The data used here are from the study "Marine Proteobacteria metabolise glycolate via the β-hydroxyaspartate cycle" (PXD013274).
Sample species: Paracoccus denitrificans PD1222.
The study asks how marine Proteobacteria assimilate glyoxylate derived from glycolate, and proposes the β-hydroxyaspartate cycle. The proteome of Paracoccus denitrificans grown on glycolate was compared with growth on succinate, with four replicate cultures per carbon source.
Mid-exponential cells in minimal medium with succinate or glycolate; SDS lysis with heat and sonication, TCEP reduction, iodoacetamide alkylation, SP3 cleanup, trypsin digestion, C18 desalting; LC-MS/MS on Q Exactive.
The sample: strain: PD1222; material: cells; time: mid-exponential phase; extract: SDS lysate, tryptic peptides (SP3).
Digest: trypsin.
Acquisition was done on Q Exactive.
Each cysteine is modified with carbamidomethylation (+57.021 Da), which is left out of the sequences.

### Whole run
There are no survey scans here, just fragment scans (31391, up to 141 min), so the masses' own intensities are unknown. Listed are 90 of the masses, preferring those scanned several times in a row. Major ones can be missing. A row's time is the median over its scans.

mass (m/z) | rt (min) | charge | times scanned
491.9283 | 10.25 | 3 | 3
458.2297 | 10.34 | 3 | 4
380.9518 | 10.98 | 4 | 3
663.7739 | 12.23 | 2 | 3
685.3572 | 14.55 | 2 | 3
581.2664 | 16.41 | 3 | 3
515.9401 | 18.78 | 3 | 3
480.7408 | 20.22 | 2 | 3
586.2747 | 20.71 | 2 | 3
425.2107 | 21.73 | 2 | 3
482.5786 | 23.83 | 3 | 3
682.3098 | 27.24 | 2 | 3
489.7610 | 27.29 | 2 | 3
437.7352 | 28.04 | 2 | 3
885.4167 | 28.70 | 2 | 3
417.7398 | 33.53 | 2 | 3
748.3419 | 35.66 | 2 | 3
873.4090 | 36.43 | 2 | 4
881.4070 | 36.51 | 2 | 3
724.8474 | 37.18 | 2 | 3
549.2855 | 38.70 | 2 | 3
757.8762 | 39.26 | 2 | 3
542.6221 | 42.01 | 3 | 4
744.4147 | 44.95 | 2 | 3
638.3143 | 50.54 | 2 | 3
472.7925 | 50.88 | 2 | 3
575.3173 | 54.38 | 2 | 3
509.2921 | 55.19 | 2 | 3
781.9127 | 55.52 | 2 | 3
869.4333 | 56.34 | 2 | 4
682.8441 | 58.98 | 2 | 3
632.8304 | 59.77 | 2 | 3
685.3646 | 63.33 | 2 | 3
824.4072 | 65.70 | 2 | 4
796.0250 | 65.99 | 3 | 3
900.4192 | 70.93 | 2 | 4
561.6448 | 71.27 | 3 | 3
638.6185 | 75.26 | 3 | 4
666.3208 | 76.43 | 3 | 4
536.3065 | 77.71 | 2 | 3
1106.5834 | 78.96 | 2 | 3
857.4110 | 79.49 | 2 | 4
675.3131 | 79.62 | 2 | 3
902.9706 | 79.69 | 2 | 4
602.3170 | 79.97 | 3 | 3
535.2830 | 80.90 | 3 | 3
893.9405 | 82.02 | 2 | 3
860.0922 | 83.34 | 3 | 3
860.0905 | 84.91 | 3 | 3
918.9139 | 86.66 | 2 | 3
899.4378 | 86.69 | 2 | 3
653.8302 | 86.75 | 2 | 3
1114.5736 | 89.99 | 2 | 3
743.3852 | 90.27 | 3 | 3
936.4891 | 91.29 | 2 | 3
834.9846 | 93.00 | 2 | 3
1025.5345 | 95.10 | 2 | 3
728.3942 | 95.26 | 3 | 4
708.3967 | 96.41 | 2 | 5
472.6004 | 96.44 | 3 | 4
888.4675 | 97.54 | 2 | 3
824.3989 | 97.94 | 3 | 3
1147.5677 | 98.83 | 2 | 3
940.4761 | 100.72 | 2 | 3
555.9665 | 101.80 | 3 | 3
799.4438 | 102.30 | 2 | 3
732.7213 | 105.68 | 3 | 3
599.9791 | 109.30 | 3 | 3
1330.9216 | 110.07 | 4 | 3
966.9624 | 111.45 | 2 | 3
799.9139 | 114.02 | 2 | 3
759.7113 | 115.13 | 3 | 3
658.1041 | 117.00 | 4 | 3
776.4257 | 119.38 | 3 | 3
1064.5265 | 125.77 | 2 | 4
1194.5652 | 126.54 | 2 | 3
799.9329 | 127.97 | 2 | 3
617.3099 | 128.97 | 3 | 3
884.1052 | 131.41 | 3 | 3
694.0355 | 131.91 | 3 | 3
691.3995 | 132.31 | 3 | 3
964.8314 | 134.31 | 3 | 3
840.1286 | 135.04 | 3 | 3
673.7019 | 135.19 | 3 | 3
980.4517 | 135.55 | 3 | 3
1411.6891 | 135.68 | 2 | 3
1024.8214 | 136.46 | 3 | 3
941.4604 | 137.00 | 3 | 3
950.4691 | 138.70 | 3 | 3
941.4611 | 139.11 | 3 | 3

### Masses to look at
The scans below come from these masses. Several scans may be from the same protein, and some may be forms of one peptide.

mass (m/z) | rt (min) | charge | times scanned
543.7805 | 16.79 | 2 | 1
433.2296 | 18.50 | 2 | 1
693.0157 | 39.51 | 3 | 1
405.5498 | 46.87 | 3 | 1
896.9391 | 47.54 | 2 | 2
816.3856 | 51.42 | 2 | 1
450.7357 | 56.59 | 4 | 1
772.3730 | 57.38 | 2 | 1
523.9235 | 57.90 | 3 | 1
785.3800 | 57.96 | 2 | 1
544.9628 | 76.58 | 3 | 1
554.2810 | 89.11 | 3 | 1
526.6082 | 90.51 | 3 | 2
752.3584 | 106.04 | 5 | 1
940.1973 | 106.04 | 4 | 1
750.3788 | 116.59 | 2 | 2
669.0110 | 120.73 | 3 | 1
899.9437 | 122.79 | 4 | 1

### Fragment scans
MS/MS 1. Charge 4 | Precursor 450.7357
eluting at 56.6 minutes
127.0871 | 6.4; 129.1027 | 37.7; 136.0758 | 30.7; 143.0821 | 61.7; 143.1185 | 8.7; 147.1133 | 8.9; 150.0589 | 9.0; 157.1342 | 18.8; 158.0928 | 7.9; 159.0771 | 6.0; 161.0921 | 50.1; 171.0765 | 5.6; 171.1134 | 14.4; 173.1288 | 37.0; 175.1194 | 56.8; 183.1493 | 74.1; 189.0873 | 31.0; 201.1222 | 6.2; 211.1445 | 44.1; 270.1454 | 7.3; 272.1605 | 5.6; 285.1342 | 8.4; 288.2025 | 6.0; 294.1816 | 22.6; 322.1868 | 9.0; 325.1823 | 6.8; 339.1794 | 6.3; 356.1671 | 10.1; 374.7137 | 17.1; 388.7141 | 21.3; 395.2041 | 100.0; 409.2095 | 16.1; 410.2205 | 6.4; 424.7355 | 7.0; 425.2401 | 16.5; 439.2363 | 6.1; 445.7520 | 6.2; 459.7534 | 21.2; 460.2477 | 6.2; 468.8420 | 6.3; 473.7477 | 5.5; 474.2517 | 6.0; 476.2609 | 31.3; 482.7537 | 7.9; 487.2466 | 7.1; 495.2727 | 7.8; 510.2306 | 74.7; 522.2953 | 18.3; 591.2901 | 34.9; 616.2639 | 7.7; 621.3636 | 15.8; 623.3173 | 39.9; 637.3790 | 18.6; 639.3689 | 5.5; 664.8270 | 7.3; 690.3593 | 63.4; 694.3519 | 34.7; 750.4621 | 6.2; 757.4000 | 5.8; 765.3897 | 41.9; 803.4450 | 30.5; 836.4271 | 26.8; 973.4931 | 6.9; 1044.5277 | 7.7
Peak assignments: 175.12 -> y(1); 395.20 -> y(3); 510.23 -> y(4); 623.32 -> y(5); 694.35 -> y(6); 765.39 -> y(7); 836.43 -> y(8); 973.49 -> y(9); 487.25 -> y(9) 2+; 1044.53 -> y(10); 664.83 -> y(12) 2+; 189.09 -> b(2); 482.75 -> b(9) 2+; 158.09 -> y(1)-NH3; 171.08 -> b(2)-H2O; 270.15 -> b(3)-H2O; 473.75 -> b(9)-H2O 2+; 161.09 -> a(2); 143.08 -> AA internal; 143.12 -> VA-CO internal; 171.11 -> VA internal; 173.13 -> TV-CO internal; 201.12 -> TV internal; 272.16 -> TVA internal; 285.13 -> HF internal; 322.19 -> ALH internal; 136.08 -> immonium Y; 474.25 -> b(9)-H2O 2+ M+1
Hits:
* STVALHFAHAAALDGYR	99%

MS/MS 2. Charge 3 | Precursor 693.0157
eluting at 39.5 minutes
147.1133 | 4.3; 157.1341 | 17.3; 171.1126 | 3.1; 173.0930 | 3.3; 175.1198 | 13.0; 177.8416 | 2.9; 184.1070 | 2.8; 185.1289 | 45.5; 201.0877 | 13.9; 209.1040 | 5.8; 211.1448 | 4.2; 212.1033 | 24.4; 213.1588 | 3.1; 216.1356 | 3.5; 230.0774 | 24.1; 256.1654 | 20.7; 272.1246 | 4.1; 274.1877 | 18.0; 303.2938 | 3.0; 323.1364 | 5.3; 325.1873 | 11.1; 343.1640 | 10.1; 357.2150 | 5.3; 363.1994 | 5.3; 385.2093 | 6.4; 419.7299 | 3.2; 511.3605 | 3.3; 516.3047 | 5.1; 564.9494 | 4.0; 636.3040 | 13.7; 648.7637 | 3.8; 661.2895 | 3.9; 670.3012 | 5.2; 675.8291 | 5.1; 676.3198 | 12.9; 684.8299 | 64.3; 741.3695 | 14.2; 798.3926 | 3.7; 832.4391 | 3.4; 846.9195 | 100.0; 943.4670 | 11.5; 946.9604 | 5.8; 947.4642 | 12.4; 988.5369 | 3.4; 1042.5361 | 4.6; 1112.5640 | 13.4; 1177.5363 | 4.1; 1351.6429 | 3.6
Peak assignments: 175.12 -> y(1); 516.30 -> y(4); 636.30 -> y(11) 2+; 684.83 -> y(12) 2+; 741.37 -> y(13) 2+; 798.39 -> y(14) 2+; 846.92 -> y(15) 2+; 946.96 -> y(17) 2+; 185.13 -> b(2); 256.17 -> b(3); 385.21 -> b(4); 675.83 -> y(12)-H2O 2+; 676.32 -> y(12)-NH3 2+; 157.13 -> a(2); 357.22 -> a(4); 173.09 -> AE-CO internal; 184.11 -> PN-CO internal; 201.09 -> AE internal; 211.14 -> LP internal; 212.10 -> PN internal; 272.12 -> AAE internal; 325.19 -> PNL internal; 947.46 -> y(17) 2+ M+1
Hits:
* LAAEPNLPPGEVEEDGRQR	99%

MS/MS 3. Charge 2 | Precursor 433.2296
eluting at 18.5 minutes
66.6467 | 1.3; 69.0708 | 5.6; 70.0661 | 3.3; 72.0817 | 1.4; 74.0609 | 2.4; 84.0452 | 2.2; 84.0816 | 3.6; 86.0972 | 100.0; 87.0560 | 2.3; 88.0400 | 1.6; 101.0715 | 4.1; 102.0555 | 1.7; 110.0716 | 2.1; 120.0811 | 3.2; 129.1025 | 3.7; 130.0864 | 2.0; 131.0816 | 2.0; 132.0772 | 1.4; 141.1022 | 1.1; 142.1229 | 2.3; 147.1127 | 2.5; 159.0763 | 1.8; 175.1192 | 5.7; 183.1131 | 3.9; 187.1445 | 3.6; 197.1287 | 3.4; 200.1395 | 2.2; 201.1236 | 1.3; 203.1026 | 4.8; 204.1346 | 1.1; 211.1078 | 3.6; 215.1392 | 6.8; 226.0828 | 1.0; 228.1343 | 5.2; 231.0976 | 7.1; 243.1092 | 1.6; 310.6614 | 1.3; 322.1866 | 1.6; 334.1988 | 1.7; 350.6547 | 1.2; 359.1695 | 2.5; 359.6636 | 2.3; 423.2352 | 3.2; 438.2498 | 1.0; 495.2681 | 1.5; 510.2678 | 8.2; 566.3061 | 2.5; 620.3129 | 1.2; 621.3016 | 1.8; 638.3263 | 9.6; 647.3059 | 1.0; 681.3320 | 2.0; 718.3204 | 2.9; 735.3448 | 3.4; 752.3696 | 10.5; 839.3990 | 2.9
Peak assignments: 175.12 -> y(1); 322.19 -> y(2); 423.24 -> y(3); 510.27 -> y(4); 638.33 -> y(5); 752.37 -> y(6); 228.13 -> b(2); 620.31 -> y(5)-H2O; 621.30 -> y(5)-NH3; 310.66 -> y(5)-H2O 2+; 735.34 -> y(6)-NH3; 211.11 -> b(2)-NH3; 200.14 -> a(2); 243.11 -> NQ internal; 74.06 -> immonium T; 84.05 -> immonium Q-NH3; 86.10 -> immonium L/I; 87.06 -> immonium N; 101.07 -> immonium Q; 120.08 -> immonium F
Hits:
* INQSTFR	99%
Another precursor seems to contribute: ITEISADAGPHGK/3 at m/z 432.56, with 147.11 -> y(1); 204.13 -> y(2); 215.14 -> b(2); 438.25 -> y(4); 495.27 -> y(5); 566.31 -> y(6); 681.33 -> y(7); 839.40 -> y(9)

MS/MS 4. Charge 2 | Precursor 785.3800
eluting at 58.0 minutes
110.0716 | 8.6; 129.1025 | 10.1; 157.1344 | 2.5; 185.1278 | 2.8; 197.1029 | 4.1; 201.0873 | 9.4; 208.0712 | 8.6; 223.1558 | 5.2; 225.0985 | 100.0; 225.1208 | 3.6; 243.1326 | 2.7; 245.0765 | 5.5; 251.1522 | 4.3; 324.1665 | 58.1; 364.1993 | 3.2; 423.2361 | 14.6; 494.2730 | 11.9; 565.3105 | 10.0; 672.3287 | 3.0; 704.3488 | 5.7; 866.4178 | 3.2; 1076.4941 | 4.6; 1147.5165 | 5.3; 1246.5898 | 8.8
Peak assignments: 704.35 -> y(6); 1076.49 -> y(9); 1246.59 -> y(11); 225.10 -> b(2); 324.17 -> b(3); 423.24 -> b(4); 494.27 -> b(5); 565.31 -> b(6); 866.42 -> b(8); 201.09 -> y(2)-H2O; 197.10 -> a(2); 243.13 -> LE internal; 245.08 -> ED internal; 110.07 -> immonium H
Hits:
* SHVVAAWDKLEDEA	90%

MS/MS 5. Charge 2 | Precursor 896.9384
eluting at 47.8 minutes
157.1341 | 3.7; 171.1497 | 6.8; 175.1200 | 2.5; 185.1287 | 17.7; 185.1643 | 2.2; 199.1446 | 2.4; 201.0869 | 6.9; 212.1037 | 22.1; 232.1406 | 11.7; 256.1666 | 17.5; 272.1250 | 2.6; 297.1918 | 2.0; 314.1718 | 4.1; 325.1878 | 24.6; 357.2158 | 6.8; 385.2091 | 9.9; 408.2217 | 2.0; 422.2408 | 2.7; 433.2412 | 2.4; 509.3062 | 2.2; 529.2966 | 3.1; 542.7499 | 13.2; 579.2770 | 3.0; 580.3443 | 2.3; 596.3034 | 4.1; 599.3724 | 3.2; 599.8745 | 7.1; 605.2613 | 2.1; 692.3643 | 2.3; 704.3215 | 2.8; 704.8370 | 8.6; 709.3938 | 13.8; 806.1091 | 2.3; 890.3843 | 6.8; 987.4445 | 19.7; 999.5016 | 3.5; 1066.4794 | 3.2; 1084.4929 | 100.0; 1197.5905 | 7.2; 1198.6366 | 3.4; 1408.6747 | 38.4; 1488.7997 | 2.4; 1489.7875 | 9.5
Compared with scan 2, the neutral mass is about 284.16 Da lighter. Recurring here: that scan's b(2), b(3), b(4) and y(1). Moved by the same mass, divided by the ion's charge: that scan's y(4) to 232.14 (y(2) here), y(12) 2+ to 542.75 (y(10) 2+ here), y(15) 2+ to 704.84 (y(13) 2+ here).
Peak assignments: 175.12 -> y(1); 232.14 -> y(2); 605.26 -> y(5); 704.32 -> y(6); 890.38 -> y(8); 987.44 -> y(9); 1084.49 -> y(10); 542.75 -> y(10) 2+; 1197.59 -> y(11); 1408.67 -> y(13); 704.84 -> y(13) 2+; 185.13 -> b(2); 256.17 -> b(3); 385.21 -> b(4); 596.30 -> b(6); 709.39 -> b(7); 1066.48 -> y(10)-H2O; 579.28 -> b(6)-NH3; 692.36 -> b(7)-NH3; 157.13 -> a(2); 357.22 -> a(4); 201.09 -> AE internal; 212.10 -> PN internal; 272.13 -> AAE internal; 325.19 -> PNL internal; 422.24 -> PNLP internal
Hits:
* LAAEPNLPPGEVEEDGR	99%

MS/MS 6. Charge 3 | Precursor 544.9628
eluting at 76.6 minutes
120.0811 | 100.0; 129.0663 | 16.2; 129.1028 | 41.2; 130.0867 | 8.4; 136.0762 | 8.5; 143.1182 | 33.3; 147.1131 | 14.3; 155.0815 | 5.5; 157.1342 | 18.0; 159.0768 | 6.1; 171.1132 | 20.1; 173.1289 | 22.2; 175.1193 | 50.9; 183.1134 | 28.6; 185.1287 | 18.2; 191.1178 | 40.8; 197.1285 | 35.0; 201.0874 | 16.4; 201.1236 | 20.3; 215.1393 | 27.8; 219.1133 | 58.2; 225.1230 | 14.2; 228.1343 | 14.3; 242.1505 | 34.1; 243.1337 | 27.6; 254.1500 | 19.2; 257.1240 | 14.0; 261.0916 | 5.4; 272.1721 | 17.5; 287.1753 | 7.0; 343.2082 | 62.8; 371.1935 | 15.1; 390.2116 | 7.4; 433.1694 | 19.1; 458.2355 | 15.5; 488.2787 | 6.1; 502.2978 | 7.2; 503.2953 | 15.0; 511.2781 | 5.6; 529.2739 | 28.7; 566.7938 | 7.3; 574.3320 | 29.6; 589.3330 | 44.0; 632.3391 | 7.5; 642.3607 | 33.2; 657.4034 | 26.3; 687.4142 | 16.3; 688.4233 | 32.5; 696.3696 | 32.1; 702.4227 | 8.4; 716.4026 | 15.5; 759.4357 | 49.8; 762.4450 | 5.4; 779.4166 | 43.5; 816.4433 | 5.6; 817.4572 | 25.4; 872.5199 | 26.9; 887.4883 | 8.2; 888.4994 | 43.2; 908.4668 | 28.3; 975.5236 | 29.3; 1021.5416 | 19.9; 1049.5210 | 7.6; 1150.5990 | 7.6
Peak assignments: 175.12 -> y(1); 272.17 -> y(2); 343.21 -> y(3); 458.24 -> y(4); 529.27 -> y(5); 642.36 -> y(6); 779.42 -> y(7); 390.21 -> y(7) 2+; 908.47 -> y(8); 1021.54 -> y(9); 511.28 -> y(9) 2+; 1150.60 -> y(10); 632.34 -> y(11) 2+; 696.37 -> y(13) 2+; 129.07 -> b(2); 242.15 -> b(3); 566.79 -> y(10)-H2O 2+; 228.13 -> GIG internal; 371.19 -> GALE internal
Hits:
* AGIGALELEHLADAPR	99%

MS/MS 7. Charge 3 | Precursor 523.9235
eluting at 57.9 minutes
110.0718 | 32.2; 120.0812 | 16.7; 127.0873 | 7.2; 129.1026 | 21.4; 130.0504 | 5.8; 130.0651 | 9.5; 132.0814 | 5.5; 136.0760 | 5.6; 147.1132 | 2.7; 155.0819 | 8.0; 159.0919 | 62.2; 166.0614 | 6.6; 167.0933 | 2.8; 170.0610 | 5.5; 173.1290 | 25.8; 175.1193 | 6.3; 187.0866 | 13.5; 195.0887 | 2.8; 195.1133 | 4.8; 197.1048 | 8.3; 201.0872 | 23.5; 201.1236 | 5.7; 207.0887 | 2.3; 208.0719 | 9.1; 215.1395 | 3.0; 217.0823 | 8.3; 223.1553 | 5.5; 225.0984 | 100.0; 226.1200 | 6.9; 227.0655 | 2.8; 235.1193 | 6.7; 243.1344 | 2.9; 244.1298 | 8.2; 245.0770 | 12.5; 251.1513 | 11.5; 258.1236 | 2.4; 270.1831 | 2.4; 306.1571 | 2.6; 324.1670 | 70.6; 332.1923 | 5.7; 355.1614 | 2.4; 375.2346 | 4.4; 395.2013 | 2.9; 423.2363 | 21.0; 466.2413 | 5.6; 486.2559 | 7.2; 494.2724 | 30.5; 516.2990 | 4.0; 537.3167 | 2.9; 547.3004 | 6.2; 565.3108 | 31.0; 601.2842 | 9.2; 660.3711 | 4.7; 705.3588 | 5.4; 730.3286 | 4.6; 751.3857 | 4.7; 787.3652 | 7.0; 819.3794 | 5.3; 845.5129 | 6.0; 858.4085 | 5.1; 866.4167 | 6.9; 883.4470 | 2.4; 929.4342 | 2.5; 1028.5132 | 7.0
Same neutral mass as scan 4, in a different charge state and at about the same time. Recurring here: scan 4's b(2), b(3), b(4), b(5), b(6) and b(8).
Peak assignments: 819.38 -> y(7); 225.10 -> b(2); 324.17 -> b(3); 423.24 -> b(4); 494.27 -> b(5); 565.31 -> b(6); 751.39 -> b(7); 866.42 -> b(8); 201.09 -> y(2)-H2O; 207.09 -> b(2)-H2O; 306.16 -> b(3)-H2O; 547.30 -> b(6)-H2O; 197.10 -> a(2); 537.32 -> a(6); 215.14 -> LE-CO internal; 217.08 -> ED-CO internal; 227.07 -> ED-H2O internal; 243.13 -> LE internal; 244.13 -> DK internal; 245.08 -> ED internal; 258.12 -> AW internal; 270.18 -> VVA internal; 486.26 -> DKLE internal; 110.07 -> immonium H; 159.09 -> immonium W
Hits:
* SHVVAAWDKLEDEA	99%

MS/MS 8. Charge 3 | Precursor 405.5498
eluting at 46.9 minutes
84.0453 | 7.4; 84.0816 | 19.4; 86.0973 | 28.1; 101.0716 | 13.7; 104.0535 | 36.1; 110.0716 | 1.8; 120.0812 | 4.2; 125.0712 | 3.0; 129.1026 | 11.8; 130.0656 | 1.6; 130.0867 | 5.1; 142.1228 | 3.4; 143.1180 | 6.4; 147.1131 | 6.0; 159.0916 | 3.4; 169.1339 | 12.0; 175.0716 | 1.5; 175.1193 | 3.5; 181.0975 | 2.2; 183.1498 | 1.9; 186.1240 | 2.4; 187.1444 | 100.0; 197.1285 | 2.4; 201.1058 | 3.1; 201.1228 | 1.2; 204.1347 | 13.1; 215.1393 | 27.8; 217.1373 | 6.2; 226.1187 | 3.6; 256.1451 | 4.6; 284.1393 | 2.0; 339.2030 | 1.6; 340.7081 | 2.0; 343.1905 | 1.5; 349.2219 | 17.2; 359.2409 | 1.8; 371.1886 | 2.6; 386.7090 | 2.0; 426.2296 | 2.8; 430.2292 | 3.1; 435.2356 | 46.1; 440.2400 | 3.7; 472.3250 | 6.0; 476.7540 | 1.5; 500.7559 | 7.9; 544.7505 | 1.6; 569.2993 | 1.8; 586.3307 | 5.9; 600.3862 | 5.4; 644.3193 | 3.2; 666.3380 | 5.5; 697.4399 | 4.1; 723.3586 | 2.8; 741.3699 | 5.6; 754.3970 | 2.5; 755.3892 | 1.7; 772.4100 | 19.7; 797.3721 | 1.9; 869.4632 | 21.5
Peak assignments: 147.11 -> y(1); 204.13 -> y(2); 430.23 -> y(4); 586.33 -> y(5); 772.41 -> y(6); 386.71 -> y(6) 2+; 869.46 -> y(7); 435.24 -> y(7) 2+; 500.76 -> y(8) 2+; 215.14 -> b(2); 129.10 -> y(1)-H2O; 130.09 -> y(1)-NH3; 186.12 -> y(2)-H2O; 569.30 -> y(5)-NH3; 754.40 -> y(6)-H2O; 755.39 -> y(6)-NH3; 426.23 -> y(7)-H2O 2+; 197.13 -> b(2)-H2O; 187.14 -> a(2); 256.15 -> PW-CO internal; 284.14 -> PW internal; 343.19 -> WR internal; 440.24 -> PWR internal; 666.34 -> PWRPE internal; 723.36 -> PWRPEG internal; 84.05 -> immonium E-H2O; 84.08 -> immonium K-NH3; 86.10 -> immonium L/I; 104.05 -> immonium M; 159.09 -> immonium W
Hits:
* TLMPWRPEGK	99%

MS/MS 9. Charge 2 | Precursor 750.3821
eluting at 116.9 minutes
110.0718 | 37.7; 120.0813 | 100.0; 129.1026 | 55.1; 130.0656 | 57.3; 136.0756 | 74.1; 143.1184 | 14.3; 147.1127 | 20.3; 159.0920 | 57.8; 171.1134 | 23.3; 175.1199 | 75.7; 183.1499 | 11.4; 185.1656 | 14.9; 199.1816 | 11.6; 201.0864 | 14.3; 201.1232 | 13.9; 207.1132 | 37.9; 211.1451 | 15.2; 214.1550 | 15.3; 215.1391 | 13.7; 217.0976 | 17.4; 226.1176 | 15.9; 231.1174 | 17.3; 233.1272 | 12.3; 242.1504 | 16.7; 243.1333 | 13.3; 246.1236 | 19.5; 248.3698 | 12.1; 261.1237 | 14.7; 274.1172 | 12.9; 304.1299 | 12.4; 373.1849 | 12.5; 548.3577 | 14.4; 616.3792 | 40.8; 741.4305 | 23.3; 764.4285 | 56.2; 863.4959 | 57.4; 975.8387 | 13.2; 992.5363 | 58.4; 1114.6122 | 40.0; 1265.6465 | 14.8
Peak assignments: 175.12 -> y(1); 548.36 -> y(4); 764.43 -> y(6); 863.50 -> y(7); 992.54 -> y(8); 1265.65 -> y(10); 217.10 -> b(2)-H2O; 304.13 -> b(3)-H2O; 207.11 -> a(2); 215.14 -> EL-CO internal; 243.13 -> EL internal; 246.12 -> SW-CO internal; 274.12 -> SW internal; 120.08 -> immonium F; 159.09 -> immonium W
Hits:
* FSSWEVSELIFR	99%

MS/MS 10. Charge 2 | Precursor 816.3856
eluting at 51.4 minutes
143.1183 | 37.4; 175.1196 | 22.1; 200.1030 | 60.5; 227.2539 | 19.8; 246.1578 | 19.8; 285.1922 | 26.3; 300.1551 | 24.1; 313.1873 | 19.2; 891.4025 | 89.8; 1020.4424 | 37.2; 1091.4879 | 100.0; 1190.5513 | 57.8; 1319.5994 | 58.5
Peak assignments: 175.12 -> y(1); 246.16 -> y(2); 891.40 -> y(8); 1020.44 -> y(9); 1091.49 -> y(10); 1190.55 -> y(11); 1319.60 -> y(12); 200.10 -> b(3); 313.19 -> b(4); 285.19 -> a(4); 300.16 -> GIE internal
Hits:
* AAGIEVAEGVCEAEAR	99%

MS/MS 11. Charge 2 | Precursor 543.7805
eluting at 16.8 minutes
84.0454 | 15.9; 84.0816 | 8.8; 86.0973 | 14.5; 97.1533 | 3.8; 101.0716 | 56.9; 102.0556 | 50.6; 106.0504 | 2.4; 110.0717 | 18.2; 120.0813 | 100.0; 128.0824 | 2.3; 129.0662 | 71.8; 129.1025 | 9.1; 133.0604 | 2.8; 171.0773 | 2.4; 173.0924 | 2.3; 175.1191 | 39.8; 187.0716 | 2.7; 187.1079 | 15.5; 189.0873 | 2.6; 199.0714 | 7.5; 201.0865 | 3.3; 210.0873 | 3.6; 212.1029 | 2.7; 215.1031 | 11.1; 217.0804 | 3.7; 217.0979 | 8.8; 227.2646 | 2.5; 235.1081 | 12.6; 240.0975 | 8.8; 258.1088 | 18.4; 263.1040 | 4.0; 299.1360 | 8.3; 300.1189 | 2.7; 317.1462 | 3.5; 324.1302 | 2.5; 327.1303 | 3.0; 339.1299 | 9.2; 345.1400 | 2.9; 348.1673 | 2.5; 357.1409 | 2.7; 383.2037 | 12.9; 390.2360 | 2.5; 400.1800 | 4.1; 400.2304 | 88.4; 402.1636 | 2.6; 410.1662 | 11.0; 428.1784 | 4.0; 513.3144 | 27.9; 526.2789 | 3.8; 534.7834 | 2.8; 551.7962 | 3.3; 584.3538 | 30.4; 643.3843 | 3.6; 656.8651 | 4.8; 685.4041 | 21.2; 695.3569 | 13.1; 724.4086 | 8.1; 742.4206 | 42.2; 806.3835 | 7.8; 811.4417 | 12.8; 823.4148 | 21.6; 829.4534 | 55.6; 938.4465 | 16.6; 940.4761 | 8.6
Peak assignments: 175.12 -> y(1); 400.23 -> y(3); 513.31 -> y(4); 584.35 -> y(5); 685.40 -> y(6); 742.42 -> y(7); 829.45 -> y(8); 129.07 -> b(2); 258.11 -> b(3); 345.14 -> b(4); 402.16 -> b(5); 383.20 -> y(3)-NH3; 724.41 -> y(7)-H2O; 811.44 -> y(8)-H2O; 240.10 -> b(3)-H2O; 327.13 -> b(4)-H2O; 101.07 -> a(2); 317.15 -> a(4); 173.09 -> TA internal; 189.09 -> ES-CO internal; 199.07 -> ES-H2O internal; 201.09 -> AE internal; 217.08 -> ES internal; 84.05 -> immonium E-H2O; 86.10 -> immonium L/I; 102.06 -> immonium E
Hits:
* GAESGTALPQR	99%

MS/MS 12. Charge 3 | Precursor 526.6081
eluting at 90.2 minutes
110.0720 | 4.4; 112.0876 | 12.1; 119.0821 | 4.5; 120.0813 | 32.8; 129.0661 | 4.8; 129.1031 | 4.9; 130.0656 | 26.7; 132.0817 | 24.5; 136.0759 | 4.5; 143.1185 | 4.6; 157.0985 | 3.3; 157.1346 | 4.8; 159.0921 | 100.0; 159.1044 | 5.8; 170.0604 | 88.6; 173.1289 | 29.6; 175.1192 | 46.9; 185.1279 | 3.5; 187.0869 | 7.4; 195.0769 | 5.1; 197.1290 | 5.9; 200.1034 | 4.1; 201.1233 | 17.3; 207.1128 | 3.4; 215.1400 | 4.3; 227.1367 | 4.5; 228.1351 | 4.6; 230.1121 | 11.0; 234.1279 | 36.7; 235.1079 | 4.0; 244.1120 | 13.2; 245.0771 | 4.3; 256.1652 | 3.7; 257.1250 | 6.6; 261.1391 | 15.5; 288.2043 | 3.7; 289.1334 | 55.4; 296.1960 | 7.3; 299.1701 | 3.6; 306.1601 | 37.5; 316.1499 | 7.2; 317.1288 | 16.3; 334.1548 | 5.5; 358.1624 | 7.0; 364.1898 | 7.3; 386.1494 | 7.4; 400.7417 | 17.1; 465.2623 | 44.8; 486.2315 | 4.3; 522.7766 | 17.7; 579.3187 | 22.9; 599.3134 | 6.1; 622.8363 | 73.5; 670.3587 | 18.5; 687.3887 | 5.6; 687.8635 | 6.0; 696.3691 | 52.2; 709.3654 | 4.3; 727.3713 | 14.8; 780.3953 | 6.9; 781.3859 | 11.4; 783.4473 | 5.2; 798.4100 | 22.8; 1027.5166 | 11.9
Peak assignments: 175.12 -> y(1); 687.39 -> y(5); 400.74 -> y(6) 2+; 465.26 -> y(7) 2+; 522.78 -> y(8) 2+; 579.32 -> y(9) 2+; 622.84 -> y(10) 2+; 696.37 -> y(11) 2+; 334.15 -> b(2); 670.36 -> y(5)-NH3; 783.45 -> y(6)-NH3; 1027.52 -> y(8)-NH3; 306.16 -> a(2); 173.13 -> SL-CO internal; 201.12 -> SL internal; 207.11 -> FS-CO internal; 228.14 -> IN internal; 235.11 -> FS internal; 245.08 -> DE internal; 316.15 -> SLD internal; 358.16 -> LDE internal; 112.09 -> immonium R-NH3; 120.08 -> immonium F; 159.09 -> immonium W
Hits:
* WFSLDEINELRR	99%

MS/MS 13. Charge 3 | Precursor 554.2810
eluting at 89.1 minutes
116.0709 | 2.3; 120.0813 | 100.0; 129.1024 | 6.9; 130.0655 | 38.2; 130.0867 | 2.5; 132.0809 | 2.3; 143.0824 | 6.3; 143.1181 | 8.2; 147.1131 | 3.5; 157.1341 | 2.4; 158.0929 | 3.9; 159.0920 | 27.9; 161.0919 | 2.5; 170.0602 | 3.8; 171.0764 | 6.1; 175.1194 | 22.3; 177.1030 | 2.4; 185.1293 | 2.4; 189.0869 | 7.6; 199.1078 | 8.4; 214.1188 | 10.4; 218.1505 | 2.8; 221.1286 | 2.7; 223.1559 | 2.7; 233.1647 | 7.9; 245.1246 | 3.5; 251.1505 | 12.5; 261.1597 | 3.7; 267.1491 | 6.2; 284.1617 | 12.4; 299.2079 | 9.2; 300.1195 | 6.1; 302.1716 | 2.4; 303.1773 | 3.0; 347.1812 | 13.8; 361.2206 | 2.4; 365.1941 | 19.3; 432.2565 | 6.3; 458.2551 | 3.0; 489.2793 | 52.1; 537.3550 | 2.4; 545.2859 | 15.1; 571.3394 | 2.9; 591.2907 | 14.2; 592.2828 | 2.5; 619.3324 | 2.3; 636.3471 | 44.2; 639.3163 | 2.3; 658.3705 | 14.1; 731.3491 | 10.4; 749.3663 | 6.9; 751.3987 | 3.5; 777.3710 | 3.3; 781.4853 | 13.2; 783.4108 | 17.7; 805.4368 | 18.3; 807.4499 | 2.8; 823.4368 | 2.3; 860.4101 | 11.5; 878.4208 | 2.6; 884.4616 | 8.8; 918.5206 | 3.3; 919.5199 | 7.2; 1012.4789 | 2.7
Peak assignments: 175.12 -> y(1); 361.22 -> y(3); 432.26 -> y(4); 489.28 -> y(5); 636.35 -> y(6); 783.41 -> y(7); 884.46 -> y(8); 251.15 -> b(2); 365.19 -> b(3); 591.29 -> b(5); 777.37 -> b(6); 878.42 -> b(7); 158.09 -> y(1)-NH3; 245.12 -> y(2)-NH3; 347.18 -> b(3)-H2O; 860.41 -> b(7)-H2O; 223.16 -> a(2); 120.08 -> immonium F; 159.09 -> immonium W
Hits:
* HLNPEWTFFGAVSR	99%
Another precursor seems to contribute: STLFLSPWR/2 at m/z 553.80, with 189.09 -> b(2); 302.17 -> b(3); 458.26 -> y(3); 545.29 -> y(4); 658.37 -> y(5); 805.44 -> y(6); 918.52 -> y(7)

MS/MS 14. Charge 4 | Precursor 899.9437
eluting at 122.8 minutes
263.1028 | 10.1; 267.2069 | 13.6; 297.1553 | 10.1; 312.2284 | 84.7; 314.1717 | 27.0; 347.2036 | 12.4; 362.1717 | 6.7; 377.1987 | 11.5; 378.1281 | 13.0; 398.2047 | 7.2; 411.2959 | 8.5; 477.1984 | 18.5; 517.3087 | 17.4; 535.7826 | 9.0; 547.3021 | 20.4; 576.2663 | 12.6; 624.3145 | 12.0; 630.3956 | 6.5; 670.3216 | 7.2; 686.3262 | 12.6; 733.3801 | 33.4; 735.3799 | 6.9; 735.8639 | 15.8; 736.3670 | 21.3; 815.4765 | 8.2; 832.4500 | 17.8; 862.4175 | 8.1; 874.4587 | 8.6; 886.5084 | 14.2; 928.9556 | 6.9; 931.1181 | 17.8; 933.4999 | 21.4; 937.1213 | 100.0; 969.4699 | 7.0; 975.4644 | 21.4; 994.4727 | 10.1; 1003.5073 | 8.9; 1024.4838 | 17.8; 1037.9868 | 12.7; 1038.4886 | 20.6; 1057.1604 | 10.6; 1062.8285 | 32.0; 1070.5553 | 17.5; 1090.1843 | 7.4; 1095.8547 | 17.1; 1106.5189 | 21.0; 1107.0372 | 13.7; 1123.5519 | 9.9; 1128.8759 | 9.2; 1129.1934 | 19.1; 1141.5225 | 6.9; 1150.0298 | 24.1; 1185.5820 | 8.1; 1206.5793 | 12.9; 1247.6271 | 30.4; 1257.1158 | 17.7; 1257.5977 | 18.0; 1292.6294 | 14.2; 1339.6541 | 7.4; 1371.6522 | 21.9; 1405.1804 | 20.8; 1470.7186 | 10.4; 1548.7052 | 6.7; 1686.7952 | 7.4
Peak assignments: 377.20 -> y(3); 547.30 -> y(5); 733.38 -> y(6); 832.45 -> y(7); 933.50 -> y(8); 1070.56 -> y(9); 535.78 -> y(9) 2+; 1185.58 -> y(10); 1371.65 -> y(12); 686.33 -> y(12) 2+; 1470.72 -> y(13); 735.86 -> y(13) 2+; 1686.80 -> y(15); 928.96 -> y(17) 2+; 994.47 -> y(18) 2+; 1037.99 -> y(19) 2+; 1106.52 -> y(20) 2+; 1150.03 -> y(21) 2+; 1257.12 -> y(23) 2+; 1292.63 -> y(24) 2+; 1405.18 -> y(26) 2+; 937.12 -> y(26) 3+; 975.46 -> y(27) 3+; 1024.48 -> y(28) 3+; 1062.83 -> y(29) 3+; 1095.85 -> y(30) 3+; 1128.88 -> y(31) 3+; 312.23 -> b(3); 411.30 -> b(4); 1206.58 -> b(23) 2+; 1141.52 -> y(21)-NH3 2+; 862.42 -> b(16)-NH3 2+; 263.10 -> DF internal; 297.16 -> PQA internal; 314.17 -> VVD internal; 362.17 -> VDF internal; 378.13 -> DFD internal; 398.20 -> PQAT internal; 477.20 -> VDFD internal; 736.37 -> y(13) 2+ M+1; 1038.49 -> y(19) 2+ M+1
Hits:
* VLVVDFDPQATLSHSMGLTDVGEDHTVWGIMAR	99%

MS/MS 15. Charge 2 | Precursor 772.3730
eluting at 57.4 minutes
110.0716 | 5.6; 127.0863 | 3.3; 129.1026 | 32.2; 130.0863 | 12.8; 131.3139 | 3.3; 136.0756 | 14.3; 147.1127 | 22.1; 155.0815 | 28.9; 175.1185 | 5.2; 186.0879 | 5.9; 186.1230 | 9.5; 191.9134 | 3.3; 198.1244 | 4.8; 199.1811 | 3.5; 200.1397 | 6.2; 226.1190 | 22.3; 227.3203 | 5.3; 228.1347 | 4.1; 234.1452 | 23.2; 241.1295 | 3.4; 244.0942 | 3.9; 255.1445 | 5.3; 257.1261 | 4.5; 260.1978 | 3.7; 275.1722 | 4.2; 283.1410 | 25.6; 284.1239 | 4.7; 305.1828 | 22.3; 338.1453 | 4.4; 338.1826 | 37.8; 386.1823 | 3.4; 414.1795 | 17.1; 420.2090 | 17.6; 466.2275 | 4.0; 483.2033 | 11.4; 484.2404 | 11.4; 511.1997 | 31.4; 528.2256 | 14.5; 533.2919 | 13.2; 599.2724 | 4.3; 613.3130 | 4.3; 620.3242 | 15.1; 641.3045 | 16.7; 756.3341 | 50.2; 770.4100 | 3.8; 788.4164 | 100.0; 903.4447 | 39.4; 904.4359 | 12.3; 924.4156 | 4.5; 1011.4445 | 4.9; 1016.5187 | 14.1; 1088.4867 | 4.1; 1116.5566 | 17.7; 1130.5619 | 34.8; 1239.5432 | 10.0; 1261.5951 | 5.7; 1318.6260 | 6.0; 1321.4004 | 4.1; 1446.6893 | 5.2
Peak assignments: 147.11 -> y(1); 234.15 -> y(2); 305.18 -> y(3); 420.21 -> y(4); 533.29 -> y(5); 620.32 -> y(6); 788.42 -> y(8); 903.44 -> y(9); 1016.52 -> y(10); 1130.56 -> y(11); 1261.60 -> y(12); 1318.63 -> y(13); 1446.69 -> y(15); 155.08 -> b(2); 226.12 -> b(3); 283.14 -> b(4); 414.18 -> b(5); 528.23 -> b(6); 641.30 -> b(7); 756.33 -> b(8); 924.42 -> b(10); 1011.44 -> b(11); 1239.54 -> b(13); 129.10 -> y(1)-H2O; 130.09 -> y(1)-NH3; 770.41 -> y(8)-H2O; 511.20 -> b(6)-NH3; 127.09 -> a(2); 198.12 -> a(3); 255.14 -> a(4); 386.18 -> a(5); 613.31 -> a(7); 186.09 -> GAG internal; 200.14 -> NI-CO internal; 228.13 -> NI internal; 284.12 -> DPA internal; 484.24 -> PASLD internal
Hits:
* PGAGMNIDPASLDASK	90%

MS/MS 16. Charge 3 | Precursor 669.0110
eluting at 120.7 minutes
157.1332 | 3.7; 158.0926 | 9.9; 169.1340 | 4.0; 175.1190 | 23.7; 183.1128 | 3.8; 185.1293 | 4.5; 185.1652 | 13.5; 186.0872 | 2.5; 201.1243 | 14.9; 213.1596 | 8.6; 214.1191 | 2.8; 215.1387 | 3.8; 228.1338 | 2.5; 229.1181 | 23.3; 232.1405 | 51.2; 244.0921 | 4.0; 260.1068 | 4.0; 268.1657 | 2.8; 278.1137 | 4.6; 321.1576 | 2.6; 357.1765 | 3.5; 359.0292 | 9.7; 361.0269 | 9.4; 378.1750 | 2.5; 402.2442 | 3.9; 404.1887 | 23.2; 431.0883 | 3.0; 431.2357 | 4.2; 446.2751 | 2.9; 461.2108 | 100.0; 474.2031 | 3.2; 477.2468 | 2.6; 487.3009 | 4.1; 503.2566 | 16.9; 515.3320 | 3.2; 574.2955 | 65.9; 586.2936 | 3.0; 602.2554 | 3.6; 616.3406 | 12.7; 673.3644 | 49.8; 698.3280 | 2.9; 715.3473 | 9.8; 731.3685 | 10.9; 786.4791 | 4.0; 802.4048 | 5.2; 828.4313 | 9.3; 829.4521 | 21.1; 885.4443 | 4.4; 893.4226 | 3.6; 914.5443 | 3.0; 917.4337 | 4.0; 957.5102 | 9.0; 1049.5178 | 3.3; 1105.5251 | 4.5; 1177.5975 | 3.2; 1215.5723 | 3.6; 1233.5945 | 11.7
Peak assignments: 175.12 -> y(1); 232.14 -> y(2); 404.19 -> y(4); 461.21 -> y(5); 574.30 -> y(6); 673.36 -> y(7); 829.45 -> y(9); 957.51 -> y(11); 1177.60 -> y(13); 260.11 -> b(3); 474.20 -> b(5); 602.26 -> b(6); 715.35 -> b(7); 828.43 -> b(8); 885.44 -> b(9); 1105.53 -> b(11); 1233.59 -> b(13); 158.09 -> y(1)-NH3; 1215.57 -> b(13)-H2O; 185.17 -> VL-CO internal; 186.09 -> GAG internal; 213.16 -> VL internal; 228.13 -> AGV internal; 244.09 -> DQ internal; 278.11 -> GYG internal; 357.18 -> DQL internal
Hits:
* AGMVDQLIGYGAGVVLGGDGR	99%

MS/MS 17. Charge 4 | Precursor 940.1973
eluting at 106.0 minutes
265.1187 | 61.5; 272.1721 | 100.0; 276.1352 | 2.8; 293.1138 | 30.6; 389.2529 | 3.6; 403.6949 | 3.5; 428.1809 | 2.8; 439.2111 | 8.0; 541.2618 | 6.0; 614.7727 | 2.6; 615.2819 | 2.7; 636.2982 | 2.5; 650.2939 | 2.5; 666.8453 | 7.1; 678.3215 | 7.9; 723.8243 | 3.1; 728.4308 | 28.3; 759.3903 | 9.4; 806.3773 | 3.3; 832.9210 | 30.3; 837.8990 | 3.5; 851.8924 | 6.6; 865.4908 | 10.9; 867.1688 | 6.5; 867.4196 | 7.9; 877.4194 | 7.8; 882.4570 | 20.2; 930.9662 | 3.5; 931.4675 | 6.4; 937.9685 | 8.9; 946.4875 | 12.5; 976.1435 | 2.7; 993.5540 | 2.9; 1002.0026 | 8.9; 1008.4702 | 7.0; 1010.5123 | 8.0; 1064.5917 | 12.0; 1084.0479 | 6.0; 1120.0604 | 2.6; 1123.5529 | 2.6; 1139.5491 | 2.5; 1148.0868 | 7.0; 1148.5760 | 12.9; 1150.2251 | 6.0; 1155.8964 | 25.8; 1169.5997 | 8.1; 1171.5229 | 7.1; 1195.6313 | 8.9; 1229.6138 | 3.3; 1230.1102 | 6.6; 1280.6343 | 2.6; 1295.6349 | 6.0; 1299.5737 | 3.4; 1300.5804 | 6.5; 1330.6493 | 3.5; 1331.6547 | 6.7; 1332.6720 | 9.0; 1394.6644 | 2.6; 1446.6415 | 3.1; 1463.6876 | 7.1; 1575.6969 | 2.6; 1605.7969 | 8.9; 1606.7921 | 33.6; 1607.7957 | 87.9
Peak assignments: 389.25 -> y(3); 728.43 -> y(6); 865.49 -> y(7); 993.55 -> y(8); 1064.59 -> y(9); 1195.63 -> y(10); 1332.67 -> y(11); 666.85 -> y(11) 2+; 759.39 -> y(13) 2+; 832.92 -> y(14) 2+; 882.46 -> y(15) 2+; 946.49 -> y(16) 2+; 1010.51 -> y(17) 2+; 1084.05 -> y(18) 2+; 1148.09 -> y(20) 2+; 1229.61 -> y(21) 2+; 1330.65 -> y(23) 2+; 1394.66 -> y(24) 2+; 1123.55 -> y(29) 3+; 1155.90 -> y(30) 3+; 867.17 -> y(30) 4+; 293.11 -> b(2); 1300.58 -> b(11); 937.97 -> y(16)-NH3 2+; 1002.00 -> y(17)-NH3 2+; 1139.55 -> y(20)-NH3 2+; 265.12 -> a(2); 276.14 -> FQ internal; 428.18 -> EPSN internal; 541.26 -> PSNEL internal; 678.32 -> PSNELH internal; 867.42 -> y(30) 4+ M+1; 1230.11 -> y(21) 2+ M+1
Hits:
* YEPSNELHQAMYGAFQQVFGQHMAQHPIELTR	99%

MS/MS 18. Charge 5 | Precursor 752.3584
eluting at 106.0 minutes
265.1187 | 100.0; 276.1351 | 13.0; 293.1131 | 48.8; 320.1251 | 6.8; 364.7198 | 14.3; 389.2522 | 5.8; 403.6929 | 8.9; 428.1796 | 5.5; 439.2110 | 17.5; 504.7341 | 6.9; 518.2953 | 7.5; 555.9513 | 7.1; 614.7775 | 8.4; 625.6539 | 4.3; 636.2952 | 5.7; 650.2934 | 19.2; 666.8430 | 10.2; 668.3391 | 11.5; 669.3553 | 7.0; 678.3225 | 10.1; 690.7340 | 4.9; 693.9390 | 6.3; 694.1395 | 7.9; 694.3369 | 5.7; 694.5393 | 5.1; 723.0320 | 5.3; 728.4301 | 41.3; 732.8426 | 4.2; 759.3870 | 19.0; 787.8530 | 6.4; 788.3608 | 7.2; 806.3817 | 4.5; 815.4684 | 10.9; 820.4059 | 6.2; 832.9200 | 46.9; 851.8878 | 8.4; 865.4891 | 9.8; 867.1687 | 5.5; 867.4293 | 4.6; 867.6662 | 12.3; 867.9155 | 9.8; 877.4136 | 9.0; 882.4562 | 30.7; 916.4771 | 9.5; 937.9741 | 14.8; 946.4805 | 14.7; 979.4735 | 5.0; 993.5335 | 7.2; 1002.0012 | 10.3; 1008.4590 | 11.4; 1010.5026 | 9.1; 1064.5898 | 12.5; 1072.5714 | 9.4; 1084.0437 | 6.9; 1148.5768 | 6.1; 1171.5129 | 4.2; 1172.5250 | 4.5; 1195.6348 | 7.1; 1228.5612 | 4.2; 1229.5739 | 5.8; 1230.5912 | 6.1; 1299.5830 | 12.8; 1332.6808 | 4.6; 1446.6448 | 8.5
Same neutral mass as scan 17, in a different charge state and at about the same time. The peaks in common include scan 17's y(11), y(11) 2+, y(13) 2+, y(14) 2+, y(15) 2+, y(16) 2+, y(17) 2+ and y(18) 2+.
Peak assignments: 389.25 -> y(3); 518.30 -> y(4); 728.43 -> y(6); 364.72 -> y(6) 2+; 865.49 -> y(7); 993.53 -> y(8); 1064.59 -> y(9); 1195.63 -> y(10); 1332.68 -> y(11); 666.84 -> y(11) 2+; 759.39 -> y(13) 2+; 832.92 -> y(14) 2+; 882.46 -> y(15) 2+; 946.48 -> y(16) 2+; 1010.50 -> y(17) 2+; 1084.04 -> y(18) 2+; 723.03 -> y(18) 3+; 693.94 -> y(30) 5+; 293.11 -> b(2); 937.97 -> y(16)-NH3 2+; 1002.00 -> y(17)-NH3 2+; 265.12 -> a(2); 276.14 -> FQ internal; 428.18 -> EPSN internal; 678.32 -> PSNELH internal; 694.14 -> y(30) 5+ M+1; 694.34 -> y(30) 5+ M+2; 694.54 -> y(30) 5+ M+3
Hits:
* YEPSNELHQAMYGAFQQVFGQHMAQHPIELTR	90%

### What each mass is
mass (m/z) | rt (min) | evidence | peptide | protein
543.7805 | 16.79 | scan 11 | GAESGTALPQR | Cobyrinic acid a,c-diamide synthase (A1B653)
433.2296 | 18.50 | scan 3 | INQSTFR | Cobyrinic acid a,c-diamide synthase (A1B653)
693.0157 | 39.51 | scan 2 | LAAEPNLPPGEVEEDGRQR | Cobyrinic acid a,c-diamide synthase (A1B653)
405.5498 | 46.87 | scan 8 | TLMPWRPEGK | Cobyrinic acid a,c-diamide synthase (A1B653)
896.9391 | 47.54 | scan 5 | LAAEPNLPPGEVEEDGR | Cobyrinic acid a,c-diamide synthase (A1B653)
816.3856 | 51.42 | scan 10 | AAGIEVAEGVCEAEAR | Riboflavin biosynthesis protein RibD (A1B2B7)
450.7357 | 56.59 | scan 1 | STVALHFAHAAALDGYR | Cobyrinic acid a,c-diamide synthase (A1B653)
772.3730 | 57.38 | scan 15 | PGAGMNIDPASLDASK | -
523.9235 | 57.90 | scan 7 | SHVVAAWDKLEDEA | Cobyrinic acid a,c-diamide synthase (A1B653)
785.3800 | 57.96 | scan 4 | SHVVAAWDKLEDEA | Cobyrinic acid a,c-diamide synthase (A1B653)
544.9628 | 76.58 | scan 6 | AGIGALELEHLADAPR | Riboflavin biosynthesis protein RibD (A1B2B7)
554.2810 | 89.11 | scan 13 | HLNPEWTFFGAVSR | Cobyrinic acid a,c-diamide synthase (A1B653)
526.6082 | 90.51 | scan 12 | WFSLDEINELRR | Cobyrinic acid a,c-diamide synthase (A1B653)
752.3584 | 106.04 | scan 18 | YEPSNELHQAMYGAFQQVFGQHMAQHPIELTR | Cobyrinic acid a,c-diamide synthase (A1B653)
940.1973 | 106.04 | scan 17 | YEPSNELHQAMYGAFQQVFGQHMAQHPIELTR | Cobyrinic acid a,c-diamide synthase (A1B653)
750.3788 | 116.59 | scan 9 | FSSWEVSELIFR | Cobyrinic acid a,c-diamide synthase (A1B653)
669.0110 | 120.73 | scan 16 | AGMVDQLIGYGAGVVLGGDGR | Riboflavin biosynthesis protein RibD (A1B2B7)
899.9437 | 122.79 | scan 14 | VLVVDFDPQATLSHSMGLTDVGEDHTVWGIMAR | Cobyrinic acid a,c-diamide synthase (A1B653)

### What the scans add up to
- Scans 1, 2, 3, 4, 5, 7, 8, 9, 11, 12, 13, 14, 17 and 18: 12 peptides of Cobyrinic acid a,c-diamide synthase (Pden_2913, A1B653). These scans cover residues 37-55, 58-88, 96-105, 122-171, 186-196, 245-258, 349-380 and 421-434 of its 434 residues.
- Scans 6, 10 and 16: 3 peptides of Riboflavin biosynthesis protein RibD (Pden_1561, A1B2B7). These scans cover residues 111-126 and 269-305 of its 325 residues.